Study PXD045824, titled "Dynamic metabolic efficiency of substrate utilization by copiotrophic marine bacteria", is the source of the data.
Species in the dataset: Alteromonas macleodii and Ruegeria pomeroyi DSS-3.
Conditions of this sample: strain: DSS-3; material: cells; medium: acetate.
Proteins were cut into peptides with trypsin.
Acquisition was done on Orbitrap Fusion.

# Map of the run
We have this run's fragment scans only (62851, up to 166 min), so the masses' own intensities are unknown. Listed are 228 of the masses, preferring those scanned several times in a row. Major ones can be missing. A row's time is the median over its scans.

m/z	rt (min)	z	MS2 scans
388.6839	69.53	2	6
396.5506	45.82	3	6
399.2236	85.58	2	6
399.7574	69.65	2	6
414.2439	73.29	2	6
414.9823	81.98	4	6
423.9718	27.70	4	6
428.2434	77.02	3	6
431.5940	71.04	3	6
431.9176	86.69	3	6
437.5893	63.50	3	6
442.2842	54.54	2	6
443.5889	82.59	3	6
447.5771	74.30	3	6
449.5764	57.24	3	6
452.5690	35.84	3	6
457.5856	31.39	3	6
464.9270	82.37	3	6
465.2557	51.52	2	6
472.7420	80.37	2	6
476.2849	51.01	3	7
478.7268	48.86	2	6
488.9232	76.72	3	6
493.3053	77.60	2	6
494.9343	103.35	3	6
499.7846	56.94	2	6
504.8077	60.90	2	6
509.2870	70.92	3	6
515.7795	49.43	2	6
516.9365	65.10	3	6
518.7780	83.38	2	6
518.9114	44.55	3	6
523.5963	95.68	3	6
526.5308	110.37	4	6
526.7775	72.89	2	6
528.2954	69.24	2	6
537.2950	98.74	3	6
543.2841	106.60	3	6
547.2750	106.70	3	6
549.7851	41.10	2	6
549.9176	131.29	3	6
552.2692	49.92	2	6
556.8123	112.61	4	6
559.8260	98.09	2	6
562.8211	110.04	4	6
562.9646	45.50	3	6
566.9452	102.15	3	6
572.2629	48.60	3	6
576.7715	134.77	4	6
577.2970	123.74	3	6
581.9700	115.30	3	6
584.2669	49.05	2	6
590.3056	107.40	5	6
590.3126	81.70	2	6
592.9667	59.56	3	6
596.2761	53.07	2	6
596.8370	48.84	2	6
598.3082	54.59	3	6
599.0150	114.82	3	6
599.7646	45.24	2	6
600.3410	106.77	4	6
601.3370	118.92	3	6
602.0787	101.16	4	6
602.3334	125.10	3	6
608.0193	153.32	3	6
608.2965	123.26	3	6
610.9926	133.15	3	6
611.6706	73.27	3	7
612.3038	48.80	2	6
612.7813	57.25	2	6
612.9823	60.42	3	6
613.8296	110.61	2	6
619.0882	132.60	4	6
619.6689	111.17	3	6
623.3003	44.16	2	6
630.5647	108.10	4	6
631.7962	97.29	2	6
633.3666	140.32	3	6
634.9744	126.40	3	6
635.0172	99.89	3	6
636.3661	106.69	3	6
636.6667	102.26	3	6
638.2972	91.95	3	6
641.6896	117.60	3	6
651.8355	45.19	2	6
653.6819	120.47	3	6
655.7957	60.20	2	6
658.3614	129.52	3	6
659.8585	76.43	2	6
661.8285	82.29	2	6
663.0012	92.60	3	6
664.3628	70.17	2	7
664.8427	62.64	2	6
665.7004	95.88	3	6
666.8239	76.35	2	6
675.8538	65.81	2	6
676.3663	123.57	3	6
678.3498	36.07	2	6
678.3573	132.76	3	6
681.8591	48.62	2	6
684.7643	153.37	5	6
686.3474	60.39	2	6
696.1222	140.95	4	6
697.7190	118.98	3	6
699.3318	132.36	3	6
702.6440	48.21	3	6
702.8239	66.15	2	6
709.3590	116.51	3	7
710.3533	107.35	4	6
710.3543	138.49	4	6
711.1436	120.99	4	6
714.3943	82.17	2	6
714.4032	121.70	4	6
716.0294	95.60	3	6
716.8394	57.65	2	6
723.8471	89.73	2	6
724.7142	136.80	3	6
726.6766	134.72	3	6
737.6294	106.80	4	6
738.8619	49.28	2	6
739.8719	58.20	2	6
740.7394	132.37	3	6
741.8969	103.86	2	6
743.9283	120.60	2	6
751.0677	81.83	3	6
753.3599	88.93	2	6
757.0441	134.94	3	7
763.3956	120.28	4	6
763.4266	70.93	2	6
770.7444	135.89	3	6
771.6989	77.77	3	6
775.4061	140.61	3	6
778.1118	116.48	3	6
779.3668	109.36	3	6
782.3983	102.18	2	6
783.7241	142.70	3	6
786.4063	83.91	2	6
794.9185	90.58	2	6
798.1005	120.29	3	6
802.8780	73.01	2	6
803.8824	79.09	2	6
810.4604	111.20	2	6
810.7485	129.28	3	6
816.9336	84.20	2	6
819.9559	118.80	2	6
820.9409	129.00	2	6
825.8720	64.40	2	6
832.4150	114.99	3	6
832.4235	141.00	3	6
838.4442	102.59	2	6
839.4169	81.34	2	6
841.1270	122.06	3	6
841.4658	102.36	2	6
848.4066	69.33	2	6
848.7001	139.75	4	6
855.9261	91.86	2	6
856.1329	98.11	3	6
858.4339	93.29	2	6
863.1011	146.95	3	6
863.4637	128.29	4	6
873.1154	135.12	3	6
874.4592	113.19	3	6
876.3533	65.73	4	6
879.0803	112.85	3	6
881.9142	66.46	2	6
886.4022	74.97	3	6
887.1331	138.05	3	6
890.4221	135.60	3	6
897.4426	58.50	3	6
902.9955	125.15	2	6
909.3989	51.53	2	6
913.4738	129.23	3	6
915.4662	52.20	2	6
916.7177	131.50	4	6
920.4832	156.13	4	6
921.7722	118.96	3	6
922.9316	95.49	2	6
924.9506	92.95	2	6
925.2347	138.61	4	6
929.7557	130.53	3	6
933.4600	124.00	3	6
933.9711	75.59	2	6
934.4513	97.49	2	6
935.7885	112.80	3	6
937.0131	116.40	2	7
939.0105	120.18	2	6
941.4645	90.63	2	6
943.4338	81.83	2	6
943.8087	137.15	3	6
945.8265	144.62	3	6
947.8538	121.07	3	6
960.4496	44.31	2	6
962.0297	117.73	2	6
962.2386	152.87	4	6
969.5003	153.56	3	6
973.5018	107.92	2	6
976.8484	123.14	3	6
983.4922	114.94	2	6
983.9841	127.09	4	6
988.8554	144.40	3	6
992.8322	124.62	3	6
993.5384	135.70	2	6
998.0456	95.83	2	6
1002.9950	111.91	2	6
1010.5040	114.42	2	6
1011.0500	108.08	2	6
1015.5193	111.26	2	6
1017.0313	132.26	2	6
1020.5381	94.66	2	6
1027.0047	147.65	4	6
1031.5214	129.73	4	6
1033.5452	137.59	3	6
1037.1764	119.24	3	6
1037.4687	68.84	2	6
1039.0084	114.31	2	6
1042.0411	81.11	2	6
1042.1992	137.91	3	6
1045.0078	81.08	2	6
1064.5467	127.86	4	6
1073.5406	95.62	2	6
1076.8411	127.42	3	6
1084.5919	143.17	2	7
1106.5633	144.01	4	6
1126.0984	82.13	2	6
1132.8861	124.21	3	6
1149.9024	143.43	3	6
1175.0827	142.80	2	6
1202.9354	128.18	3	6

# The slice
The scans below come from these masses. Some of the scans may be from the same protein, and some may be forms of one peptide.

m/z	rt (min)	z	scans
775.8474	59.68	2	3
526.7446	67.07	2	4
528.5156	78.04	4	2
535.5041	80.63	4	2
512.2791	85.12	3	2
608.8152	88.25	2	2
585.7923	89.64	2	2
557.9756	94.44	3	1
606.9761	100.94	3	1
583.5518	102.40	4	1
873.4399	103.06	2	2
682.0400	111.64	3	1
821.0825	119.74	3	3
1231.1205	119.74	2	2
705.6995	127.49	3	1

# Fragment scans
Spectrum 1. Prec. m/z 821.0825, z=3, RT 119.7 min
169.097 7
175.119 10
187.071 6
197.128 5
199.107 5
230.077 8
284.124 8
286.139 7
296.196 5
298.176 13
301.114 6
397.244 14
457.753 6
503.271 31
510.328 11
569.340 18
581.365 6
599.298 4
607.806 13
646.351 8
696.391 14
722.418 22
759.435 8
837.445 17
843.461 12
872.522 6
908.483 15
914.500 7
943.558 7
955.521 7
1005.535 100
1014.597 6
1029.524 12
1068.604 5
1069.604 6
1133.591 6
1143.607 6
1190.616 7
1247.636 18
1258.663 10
Proposed peptides:
1) TPVVLADFADNAGGGAPADSTFVLR, probability 99%
From: Microcystinase C (SPO1209, Q5LU49)
What each peak is:
mz,ion
1005.535,y9
503.271,y9++
722.418,y6
1247.636,y13
837.445,y7
908.483,y8
696.391,b7
397.244,b4
298.176,b3
843.461,b8
1029.524,b10
510.328,b5
175.119,y1
230.077,int. DN
284.124,int. PAD
1190.616,y12
169.097,int. AP
914.500,b9
1133.591,y11
187.071,int. AD
581.365,b6
301.114,int. ADN
197.128,int. PV
296.196,int. PVV
199.107,b2

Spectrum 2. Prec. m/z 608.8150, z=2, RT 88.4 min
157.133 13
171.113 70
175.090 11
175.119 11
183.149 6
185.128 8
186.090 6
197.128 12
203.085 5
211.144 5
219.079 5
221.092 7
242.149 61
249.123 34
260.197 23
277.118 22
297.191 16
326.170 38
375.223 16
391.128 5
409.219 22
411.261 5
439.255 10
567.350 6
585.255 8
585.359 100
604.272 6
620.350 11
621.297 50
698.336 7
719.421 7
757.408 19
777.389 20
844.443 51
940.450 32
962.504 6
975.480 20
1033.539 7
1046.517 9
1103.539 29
Proposed peptides:
1) IGAMSGDPLDLK, probability 99%
From: Microcystinase C (SPO1209, Q5LU49)
What each peak is:
mz,ion
585.359,y5
171.113,b2
242.149,b3
844.443,y8
326.170,int. DPL
1103.539,y11
260.197,y2
975.480,y9
757.408,y7
375.223,y3
175.090,int. AM-CO
439.255,int. PLDL
1046.517,y10
183.149,int. PL-CO
567.350,y5-H2O
203.085,int. AM
391.128,int. MSGD
219.079,int. MS
211.144,int. PL
Probably mixed in: FEYGVPDSFR/2 at m/z 608.79, with y1 175.119, b2 277.118, y3 409.219, y5 621.297, y7 777.389, y8 940.450

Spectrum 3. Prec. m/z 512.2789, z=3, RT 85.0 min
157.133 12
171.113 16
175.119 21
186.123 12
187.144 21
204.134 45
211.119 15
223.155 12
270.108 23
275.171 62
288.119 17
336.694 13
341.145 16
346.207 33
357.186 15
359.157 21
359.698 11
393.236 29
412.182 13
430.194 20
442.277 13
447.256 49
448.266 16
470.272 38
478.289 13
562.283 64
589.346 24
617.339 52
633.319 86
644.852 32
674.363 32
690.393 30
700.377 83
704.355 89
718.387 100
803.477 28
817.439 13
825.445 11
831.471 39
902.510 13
Proposed peptides:
1) ARELFTLAADTAAGK, probability 99%
From: Microcystinase C (SPO1209, Q5LU49)
What each peak is:
mz,ion
718.387,b6
704.355,y8
633.319,y7
700.377,b6-H2O
562.283,y6
275.171,y3
617.339,b5
447.256,y5
204.134,y2
831.471,b7
470.272,b4
346.207,y4
690.393,a6
803.477,a7
589.346,a5
270.108,int. ADT-H2O
359.157,int. AADT
288.119,int. ADT
357.186,b3
211.119,b2-NH3
442.277,a4
817.439,y9
902.510,b8
186.123,y2-H2O
359.698,b6++

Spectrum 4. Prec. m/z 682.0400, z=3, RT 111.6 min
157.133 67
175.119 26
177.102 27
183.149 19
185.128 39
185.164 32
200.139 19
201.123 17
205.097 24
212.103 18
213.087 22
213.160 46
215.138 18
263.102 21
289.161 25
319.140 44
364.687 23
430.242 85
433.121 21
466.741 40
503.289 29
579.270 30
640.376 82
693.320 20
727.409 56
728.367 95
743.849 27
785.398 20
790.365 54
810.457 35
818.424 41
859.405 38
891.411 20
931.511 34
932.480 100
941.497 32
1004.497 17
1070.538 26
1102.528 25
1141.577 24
Proposed peptides:
1) VLIAGLATETNSFSPIPTGR, probability 90%
From: Microcystinase C (SPO1209, Q5LU49)
What each peak is:
mz,ion
430.242,y4
640.376,y6
727.409,y7
213.160,b2
185.164,a2
175.119,y1
Probably mixed in: ALFDLTDEAEMGHIQLSR/3 at m/z 682.67, with b2 185.128, y4 503.289, y7 810.457, y8 941.497, y9 1070.538, y10 1141.577

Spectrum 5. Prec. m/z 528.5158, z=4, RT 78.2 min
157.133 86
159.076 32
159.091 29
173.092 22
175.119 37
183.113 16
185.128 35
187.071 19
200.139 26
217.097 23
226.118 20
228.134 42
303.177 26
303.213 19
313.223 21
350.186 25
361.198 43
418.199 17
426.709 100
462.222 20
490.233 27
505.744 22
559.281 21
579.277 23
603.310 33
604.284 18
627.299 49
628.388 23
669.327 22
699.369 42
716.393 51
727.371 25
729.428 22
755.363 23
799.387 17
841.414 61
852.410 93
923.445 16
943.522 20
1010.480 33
Proposed peptides:
1) TATREPANLFSAPQHEWR, probability 99%
From: Microcystinase C (SPO1209, Q5LU49)
What each peak is:
mz,ion
426.709,y6++
852.410,y6
841.414,b8
627.299,y4
361.198,y2
228.134,int. NL
175.119,y1
1010.480,y8
159.076,int. SA
159.091,immonium W
200.139,int. NL-CO
727.371,b7
579.277,y9++
755.363,y5
173.092,b2
505.744,y8++
559.281,b5
226.118,int. PQ
462.222,y7++
418.199,y6-NH3++
923.445,y7

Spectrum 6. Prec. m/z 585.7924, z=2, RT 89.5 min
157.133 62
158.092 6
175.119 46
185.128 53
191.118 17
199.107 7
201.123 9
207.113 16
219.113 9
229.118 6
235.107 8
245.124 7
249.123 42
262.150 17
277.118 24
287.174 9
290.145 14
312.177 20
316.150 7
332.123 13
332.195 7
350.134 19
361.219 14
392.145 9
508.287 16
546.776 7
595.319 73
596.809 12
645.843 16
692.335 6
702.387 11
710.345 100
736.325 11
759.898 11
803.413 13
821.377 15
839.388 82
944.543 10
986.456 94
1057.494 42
Proposed peptides:
1) LAFEDSFVSR, probability 99%
From: Microcystinase C (SPO1209, Q5LU49)
What each peak is:
mz,ion
710.345,y6
986.456,y8
839.388,y7
595.319,y5
157.133,a2
185.128,b2
175.119,y1
249.123,int. FE-CO
1057.494,y9
277.118,int. FE
350.134,int. DSF
191.118,int. AF-CO
262.150,y2
508.287,y4
207.113,int. SF-CO
821.377,y7-H2O
361.219,y3
332.123,int. DSF-H2O
219.113,int. AF
392.145,int. FED
235.107,int. SF
332.195,b3
245.124,y2-NH3
692.335,y6-H2O
158.092,y1-NH3

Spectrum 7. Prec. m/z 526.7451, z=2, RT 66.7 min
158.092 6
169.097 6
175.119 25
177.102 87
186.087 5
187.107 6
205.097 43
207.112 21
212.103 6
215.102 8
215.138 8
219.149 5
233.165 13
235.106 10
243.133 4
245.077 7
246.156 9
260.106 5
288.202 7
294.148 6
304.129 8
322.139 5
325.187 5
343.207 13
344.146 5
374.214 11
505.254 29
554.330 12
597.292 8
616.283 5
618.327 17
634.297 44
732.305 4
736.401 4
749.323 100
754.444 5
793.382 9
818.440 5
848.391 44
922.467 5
Proposed peptides:
1) GFVDEMQAR, probability 99%
From: Microcystinase C (SPO1209, Q5LU49)
What each peak is:
mz,ion
749.323,y6
177.102,a2
848.391,y7
634.297,y5
205.097,b2
505.254,y4
175.119,y1
374.214,y3
246.156,y2
215.102,int. VD
245.077,int. DE
187.107,int. VD-CO
158.092,y1-NH3
616.283,y5-H2O
344.146,int. VDE
260.106,int. MQ

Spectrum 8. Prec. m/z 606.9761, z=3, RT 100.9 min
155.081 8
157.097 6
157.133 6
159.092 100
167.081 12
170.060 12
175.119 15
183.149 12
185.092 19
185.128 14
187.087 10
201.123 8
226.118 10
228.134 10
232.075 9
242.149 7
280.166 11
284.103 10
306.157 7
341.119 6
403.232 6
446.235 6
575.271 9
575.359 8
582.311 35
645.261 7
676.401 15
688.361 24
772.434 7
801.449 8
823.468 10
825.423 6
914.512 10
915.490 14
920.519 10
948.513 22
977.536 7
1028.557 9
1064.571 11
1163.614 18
Proposed peptides:
1) GDWPSIPGAIDHAVAANK, probability 60%
From: Microcystinase C (SPO1209, Q5LU49), if the peptide is right
What each peak is:
mz,ion
159.092,immonium W
582.311,y12++
1163.614,y12
226.118,int. PGA
242.149,int. GAI
341.119,b3-H2O
825.423,y8
403.232,y4
Probably mixed in: LALNIIEAAER/2 at m/z 606.85, with y1 175.119, b2 185.128, y4 446.235, y6 688.361, y7 801.449, y8 915.490

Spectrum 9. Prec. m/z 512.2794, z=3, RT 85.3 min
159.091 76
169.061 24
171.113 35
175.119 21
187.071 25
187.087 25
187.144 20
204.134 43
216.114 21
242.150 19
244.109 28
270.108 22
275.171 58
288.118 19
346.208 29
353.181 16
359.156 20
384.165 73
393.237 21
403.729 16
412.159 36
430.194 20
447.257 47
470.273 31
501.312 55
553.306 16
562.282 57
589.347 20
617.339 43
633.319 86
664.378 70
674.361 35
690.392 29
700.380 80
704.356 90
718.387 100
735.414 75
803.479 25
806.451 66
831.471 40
The same precursor as scan 3 and at about the same time. The peaks in common include scan 3's b7, y2, y3, y4, y5, y6, y7 and y8.
Proposed peptides:
1) ARELFTLAADTAAGK, probability 99%
From: Microcystinase C (SPO1209, Q5LU49)
What each peak is:
mz,ion
718.387,b6
704.356,y8
633.319,y7
700.380,b6-H2O
275.171,y3
562.282,y6
447.257,y5
617.339,b5
204.134,y2
831.471,b7
470.273,b4
690.392,a6
346.208,y4
803.479,a7
270.108,int. ADT-H2O
359.156,int. AADT
589.347,a5
288.118,int. ADT
Probably mixed in: EGGWEGLAAYTRPK/3 at m/z 512.26, with b2 187.071, y4 501.312, y5 664.378, y6 735.414, y7 806.451

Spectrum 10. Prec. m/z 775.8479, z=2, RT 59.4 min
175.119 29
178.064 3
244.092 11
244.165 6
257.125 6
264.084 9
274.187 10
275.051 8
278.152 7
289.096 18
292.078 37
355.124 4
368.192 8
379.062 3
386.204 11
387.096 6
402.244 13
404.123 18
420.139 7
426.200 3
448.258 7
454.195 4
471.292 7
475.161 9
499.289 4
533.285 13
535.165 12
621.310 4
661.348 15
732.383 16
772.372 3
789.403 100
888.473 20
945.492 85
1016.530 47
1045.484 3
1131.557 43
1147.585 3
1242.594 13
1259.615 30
Proposed peptides:
1) MC[+57.0215]QDAGVGAQMQVR, probability 99%
From: Microcystinase C (SPO1209, Q5LU49)
What each peak is:
mz,ion
789.403,y7
945.492,y9
1016.530,y10
1131.557,y11
292.078,b2
1259.615,y12
175.119,y1
888.473,y8
404.123,int. C[+57.0215]QD
289.096,int. C[+57.0215]Q
732.383,y6
661.348,y5
1242.594,y12-NH3
533.285,y4
402.244,y3
535.165,b4
244.092,int. QD
274.187,y2
475.161,int. C[+57.0215]QDA
264.084,a2
420.139,b3
257.125,int. GAQ
621.310,y12-H2O++
772.372,y7-NH3

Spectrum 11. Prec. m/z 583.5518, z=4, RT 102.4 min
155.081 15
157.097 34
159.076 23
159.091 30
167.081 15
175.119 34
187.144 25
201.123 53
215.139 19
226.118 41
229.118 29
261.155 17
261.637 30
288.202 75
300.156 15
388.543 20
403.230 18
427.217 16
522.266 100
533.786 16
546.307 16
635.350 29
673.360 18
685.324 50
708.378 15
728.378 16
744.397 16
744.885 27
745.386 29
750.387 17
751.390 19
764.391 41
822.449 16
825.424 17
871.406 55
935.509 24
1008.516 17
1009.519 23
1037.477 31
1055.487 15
Proposed peptides:
1) DQLRGDWPSIPGAIDHAVAANK, probability 90%
From: Microcystinase C (SPO1209, Q5LU49)
What each peak is:
mz,ion
871.406,b7
685.324,b6
226.118,int. PGA
1037.477,b9-H2O
159.091,immonium W
745.386,b14-H2O++ isotope
744.885,b14-H2O++
388.543,y12+++
403.230,y4
673.360,y14-H2O++
261.155,y2
825.424,y8
533.786,y11++
300.156,int. AID
1055.487,b9

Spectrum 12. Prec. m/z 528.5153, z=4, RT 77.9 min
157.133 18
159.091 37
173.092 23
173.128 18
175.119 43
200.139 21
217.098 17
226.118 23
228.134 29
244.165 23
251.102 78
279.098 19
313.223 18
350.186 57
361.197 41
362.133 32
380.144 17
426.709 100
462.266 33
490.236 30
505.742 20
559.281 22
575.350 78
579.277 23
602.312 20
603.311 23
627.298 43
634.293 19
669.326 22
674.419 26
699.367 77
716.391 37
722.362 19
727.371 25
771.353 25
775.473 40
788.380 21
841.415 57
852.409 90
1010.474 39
Same precursor as scan 5 and at about the same time. Shared peaks include that scan's y1, y2, y4, y6, y6++, y8, y8++ and y9++.
Proposed peptides:
1) TATREPANLFSAPQHEWR, probability 99%
From: Microcystinase C (SPO1209, Q5LU49)
What each peak is:
mz,ion
426.709,y6++
852.409,y6
841.415,b8
627.298,y4
175.119,y1
361.197,y2
1010.474,y8
159.091,immonium W
490.236,y3
228.134,int. NL
727.371,b7
173.092,b2
226.118,int. PQ
579.277,y9++
559.281,b5
200.139,int. NL-CO
505.742,y8++

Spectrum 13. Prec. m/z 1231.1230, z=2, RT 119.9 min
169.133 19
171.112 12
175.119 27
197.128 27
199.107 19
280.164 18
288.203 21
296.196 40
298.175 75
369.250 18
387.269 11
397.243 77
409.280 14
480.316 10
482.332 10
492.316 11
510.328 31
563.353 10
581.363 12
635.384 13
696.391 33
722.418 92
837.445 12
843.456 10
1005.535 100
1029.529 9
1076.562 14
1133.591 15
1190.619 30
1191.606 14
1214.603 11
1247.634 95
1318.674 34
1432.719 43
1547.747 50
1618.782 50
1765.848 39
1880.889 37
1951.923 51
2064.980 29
The same neutral mass as scan 1, in a different charge state and at about the same time. Shared peaks include that scan's b10, y1, y6, y7, y9, y11, y12 and y13.
Proposed peptides:
1) TPVVLADFADNAGGGAPADSTFVLR, probability 99%
From: Microcystinase C (SPO1209, Q5LU49)
What each peak is:
mz,ion
1005.535,y9
1247.634,y13
722.418,y6
397.243,b4
298.175,b3
1951.923,y20
1547.747,y16
1618.782,y17
1432.719,y15
296.196,int. PVV
1765.848,y18
1880.889,y19
1318.674,y14
696.391,b7
510.328,b5
1190.619,y12
2064.980,y21
175.119,y1
197.128,int. PV
288.203,y2
169.133,int. PV-CO
199.107,b2
369.250,a4
280.164,b3-H2O
1133.591,y11
1076.562,y10
409.280,int. PVVL
635.384,y5
837.445,y7
581.363,b6
171.112,a2
492.316,b5-H2O
387.269,y3
1214.603,b12
480.316,int. PVVLA
563.353,b6-H2O
843.456,b8
482.332,a5
1029.529,b10

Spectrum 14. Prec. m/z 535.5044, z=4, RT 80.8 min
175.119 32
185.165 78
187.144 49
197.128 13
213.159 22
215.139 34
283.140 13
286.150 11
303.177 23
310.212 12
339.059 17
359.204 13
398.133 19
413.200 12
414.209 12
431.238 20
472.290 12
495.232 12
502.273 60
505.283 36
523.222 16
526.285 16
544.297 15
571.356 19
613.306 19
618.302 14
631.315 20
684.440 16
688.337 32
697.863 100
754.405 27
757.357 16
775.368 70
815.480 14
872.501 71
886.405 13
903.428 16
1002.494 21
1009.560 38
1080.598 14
Proposed peptides: no reliable match

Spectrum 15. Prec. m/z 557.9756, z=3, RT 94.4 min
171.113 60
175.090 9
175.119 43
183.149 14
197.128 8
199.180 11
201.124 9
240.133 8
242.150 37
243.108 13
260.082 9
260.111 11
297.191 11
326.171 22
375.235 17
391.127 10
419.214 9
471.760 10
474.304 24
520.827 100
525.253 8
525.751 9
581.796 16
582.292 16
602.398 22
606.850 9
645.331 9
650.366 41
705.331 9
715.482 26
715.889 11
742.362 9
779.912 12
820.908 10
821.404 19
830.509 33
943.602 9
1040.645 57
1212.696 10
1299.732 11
Relative to scan 2, the neutral mass is about 455.29 Da heavier. Shared peaks include that scan's b2 and b3. Moved by the same mass: scan 2's y2 to 715.482 (y6 here), y3 to 830.509 (y7 here), y5 to 1040.645 (y9 here), y7 to 1212.696 (y11 here), y8 to 1299.732 (y12 here).
Proposed peptides:
1) IGAMSGDPLDLKVTVR, probability 99%
From: Microcystinase C (SPO1209, Q5LU49)
What each peak is:
mz,ion
520.827,y9++
171.113,b2
1040.645,y9
175.119,y1
650.366,y12++
242.150,b3
830.509,y7
715.482,y6
474.304,y4
326.171,int. DPL
602.398,y5
375.235,y3
779.912,y15++
1299.732,y12
715.889,y13++
391.127,int. MSGD
1212.696,y11
201.124,int. VT
606.850,y11++

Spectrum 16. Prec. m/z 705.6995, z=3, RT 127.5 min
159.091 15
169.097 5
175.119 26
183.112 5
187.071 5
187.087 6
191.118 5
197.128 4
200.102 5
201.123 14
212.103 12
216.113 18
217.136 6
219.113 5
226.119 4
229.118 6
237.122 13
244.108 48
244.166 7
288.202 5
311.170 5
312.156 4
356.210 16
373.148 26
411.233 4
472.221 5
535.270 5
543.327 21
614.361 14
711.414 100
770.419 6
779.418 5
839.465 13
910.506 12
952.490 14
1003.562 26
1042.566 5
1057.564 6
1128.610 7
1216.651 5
Proposed peptides:
1) GWEVVESLSAFAQPAGPTIR, probability 99%
From: Microcystinase C (SPO1209, Q5LU49)
What each peak is:
mz,ion
711.414,y7
244.108,b2
373.148,b3
175.119,y1
543.327,y5
216.113,a2
356.210,y7++
159.091,immonium W
201.123,int. SL
614.361,y6
839.465,y8
910.506,y9
1128.610,y11
1057.564,y10
229.118,int. EV
288.202,y2
169.097,int. PA
200.102,int. AQ
219.113,int. AF
191.118,int. AF-CO
183.112,int. SL-H2O
472.221,b4
411.233,y8-H2O++
226.119,int. QP

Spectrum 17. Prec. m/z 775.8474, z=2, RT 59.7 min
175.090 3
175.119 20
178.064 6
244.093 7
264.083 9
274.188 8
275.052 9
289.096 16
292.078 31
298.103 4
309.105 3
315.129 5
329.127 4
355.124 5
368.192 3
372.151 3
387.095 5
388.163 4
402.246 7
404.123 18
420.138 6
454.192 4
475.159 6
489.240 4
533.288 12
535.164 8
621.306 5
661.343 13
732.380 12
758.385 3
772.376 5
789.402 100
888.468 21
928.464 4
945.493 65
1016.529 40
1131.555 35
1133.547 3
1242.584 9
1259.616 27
Same precursor as scan 10 and at about the same time. Recurring here: scan 10's y5, y6, y7, y8, y9, y10, y11 and y12.
Proposed peptides:
1) MC[+57.0215]QDAGVGAQMQVR, probability 99%
From: Microcystinase C (SPO1209, Q5LU49)
What each peak is:
mz,ion
789.402,y7
945.493,y9
1016.529,y10
1131.555,y11
292.078,b2
1259.616,y12
888.468,y8
175.119,y1
404.123,int. C[+57.0215]QD
289.096,int. C[+57.0215]Q
661.343,y5
732.380,y6
533.288,y4
1242.584,y12-NH3
264.083,a2
274.188,y2
535.164,b4
244.093,int. QD
402.246,y3
420.138,b3
475.159,int. C[+57.0215]QDA
315.129,int. QDA
621.306,y12-H2O++
772.376,y7-NH3
928.464,y9-NH3
388.163,int. QMQ
372.151,int. QDAG

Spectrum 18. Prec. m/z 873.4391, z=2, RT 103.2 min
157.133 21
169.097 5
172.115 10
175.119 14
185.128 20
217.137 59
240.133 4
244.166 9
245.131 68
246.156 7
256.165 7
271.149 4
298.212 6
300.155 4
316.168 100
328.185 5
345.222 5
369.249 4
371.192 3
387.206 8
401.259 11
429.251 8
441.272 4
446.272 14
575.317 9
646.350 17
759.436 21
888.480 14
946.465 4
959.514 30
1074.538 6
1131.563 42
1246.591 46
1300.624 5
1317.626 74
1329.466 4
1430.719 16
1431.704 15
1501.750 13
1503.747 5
Proposed peptides:
1) MLAIADGDAELAETVAR, probability 99%
From: Microcystinase C (SPO1209, Q5LU49)
What each peak is:
mz,ion
316.168,b3
1317.626,y13
245.131,b2
217.137,a2
1246.591,y12
1131.563,y11
959.514,y9
759.436,y7
157.133,int. LA-CO
185.128,int. LA
646.350,y6
1430.719,y14
175.119,y1
446.272,y4
888.480,y8
1501.750,y15
401.259,a4
575.317,y5
429.251,b4
246.156,y2
256.165,int. AIA
1074.538,y10
298.212,int. LAI
345.222,y3
369.249,int. LAIA
300.155,int. IAD
371.192,int. AIAD

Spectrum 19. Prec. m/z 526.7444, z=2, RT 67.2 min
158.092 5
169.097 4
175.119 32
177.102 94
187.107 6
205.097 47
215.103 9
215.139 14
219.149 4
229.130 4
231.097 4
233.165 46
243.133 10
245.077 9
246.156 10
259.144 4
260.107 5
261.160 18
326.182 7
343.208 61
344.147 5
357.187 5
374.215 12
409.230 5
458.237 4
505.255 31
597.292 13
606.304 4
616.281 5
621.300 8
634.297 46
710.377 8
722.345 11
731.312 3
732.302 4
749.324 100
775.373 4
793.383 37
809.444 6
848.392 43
The same precursor as scan 7 and at about the same time. Shared peaks include scan 7's b2, y1, y2, y3, y4, y5, y6 and y7.
Proposed peptides:
1) GFVDEMQAR, probability 99%
From: Microcystinase C (SPO1209, Q5LU49)
What each peak is:
mz,ion
749.324,y6
177.102,a2
205.097,b2
634.297,y5
848.392,y7
175.119,y1
505.255,y4
374.215,y3
246.156,y2
215.103,int. VD
245.077,int. DE
187.107,int. VD-CO
158.092,y1-NH3
616.281,y5-H2O
357.187,y3-NH3
344.147,int. VDE
260.107,int. MQ
732.302,y6-NH3
229.130,y2-NH3
731.312,y6-H2O

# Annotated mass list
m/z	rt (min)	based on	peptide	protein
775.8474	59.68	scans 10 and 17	MC[+57.0215]QDAGVGAQMQVR	Microcystinase C (Q5LU49)
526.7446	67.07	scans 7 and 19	GFVDEMQAR	Microcystinase C (Q5LU49)
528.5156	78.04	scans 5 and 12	TATREPANLFSAPQHEWR	Microcystinase C (Q5LU49)
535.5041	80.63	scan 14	unknown	-
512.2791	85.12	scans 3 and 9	ARELFTLAADTAAGK	Microcystinase C (Q5LU49)
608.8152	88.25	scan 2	IGAMSGDPLDLK	Microcystinase C (Q5LU49)
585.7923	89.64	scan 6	LAFEDSFVSR	Microcystinase C (Q5LU49)
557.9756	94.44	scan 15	IGAMSGDPLDLKVTVR	Microcystinase C (Q5LU49)
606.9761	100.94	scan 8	GDWPSIPGAIDHAVAANK (uncertain)	Microcystinase C (Q5LU49), if the peptide is right
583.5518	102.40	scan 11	DQLRGDWPSIPGAIDHAVAANK	Microcystinase C (Q5LU49)
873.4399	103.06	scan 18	MLAIADGDAELAETVAR	Microcystinase C (Q5LU49)
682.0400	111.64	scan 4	VLIAGLATETNSFSPIPTGR	Microcystinase C (Q5LU49)
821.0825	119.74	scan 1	TPVVLADFADNAGGGAPADSTFVLR	Microcystinase C (Q5LU49)
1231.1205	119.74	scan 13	TPVVLADFADNAGGGAPADSTFVLR	Microcystinase C (Q5LU49)
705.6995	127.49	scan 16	GWEVVESLSAFAQPAGPTIR	Microcystinase C (Q5LU49)

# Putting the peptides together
- Scans 1, 2, 3, 4, 5, 6, 7, 9, 10, 11, 12, 13, 15, 16, 17, 18 and 19: 12 peptides of Microcystinase C (SPO1209, Q5LU49). These scans cover residues 3-50, 57-76, 168-182, 207-215, 242-258, 269-315, 338-351 and 356-371 of its 482 residues. Scan 8 may belong here too.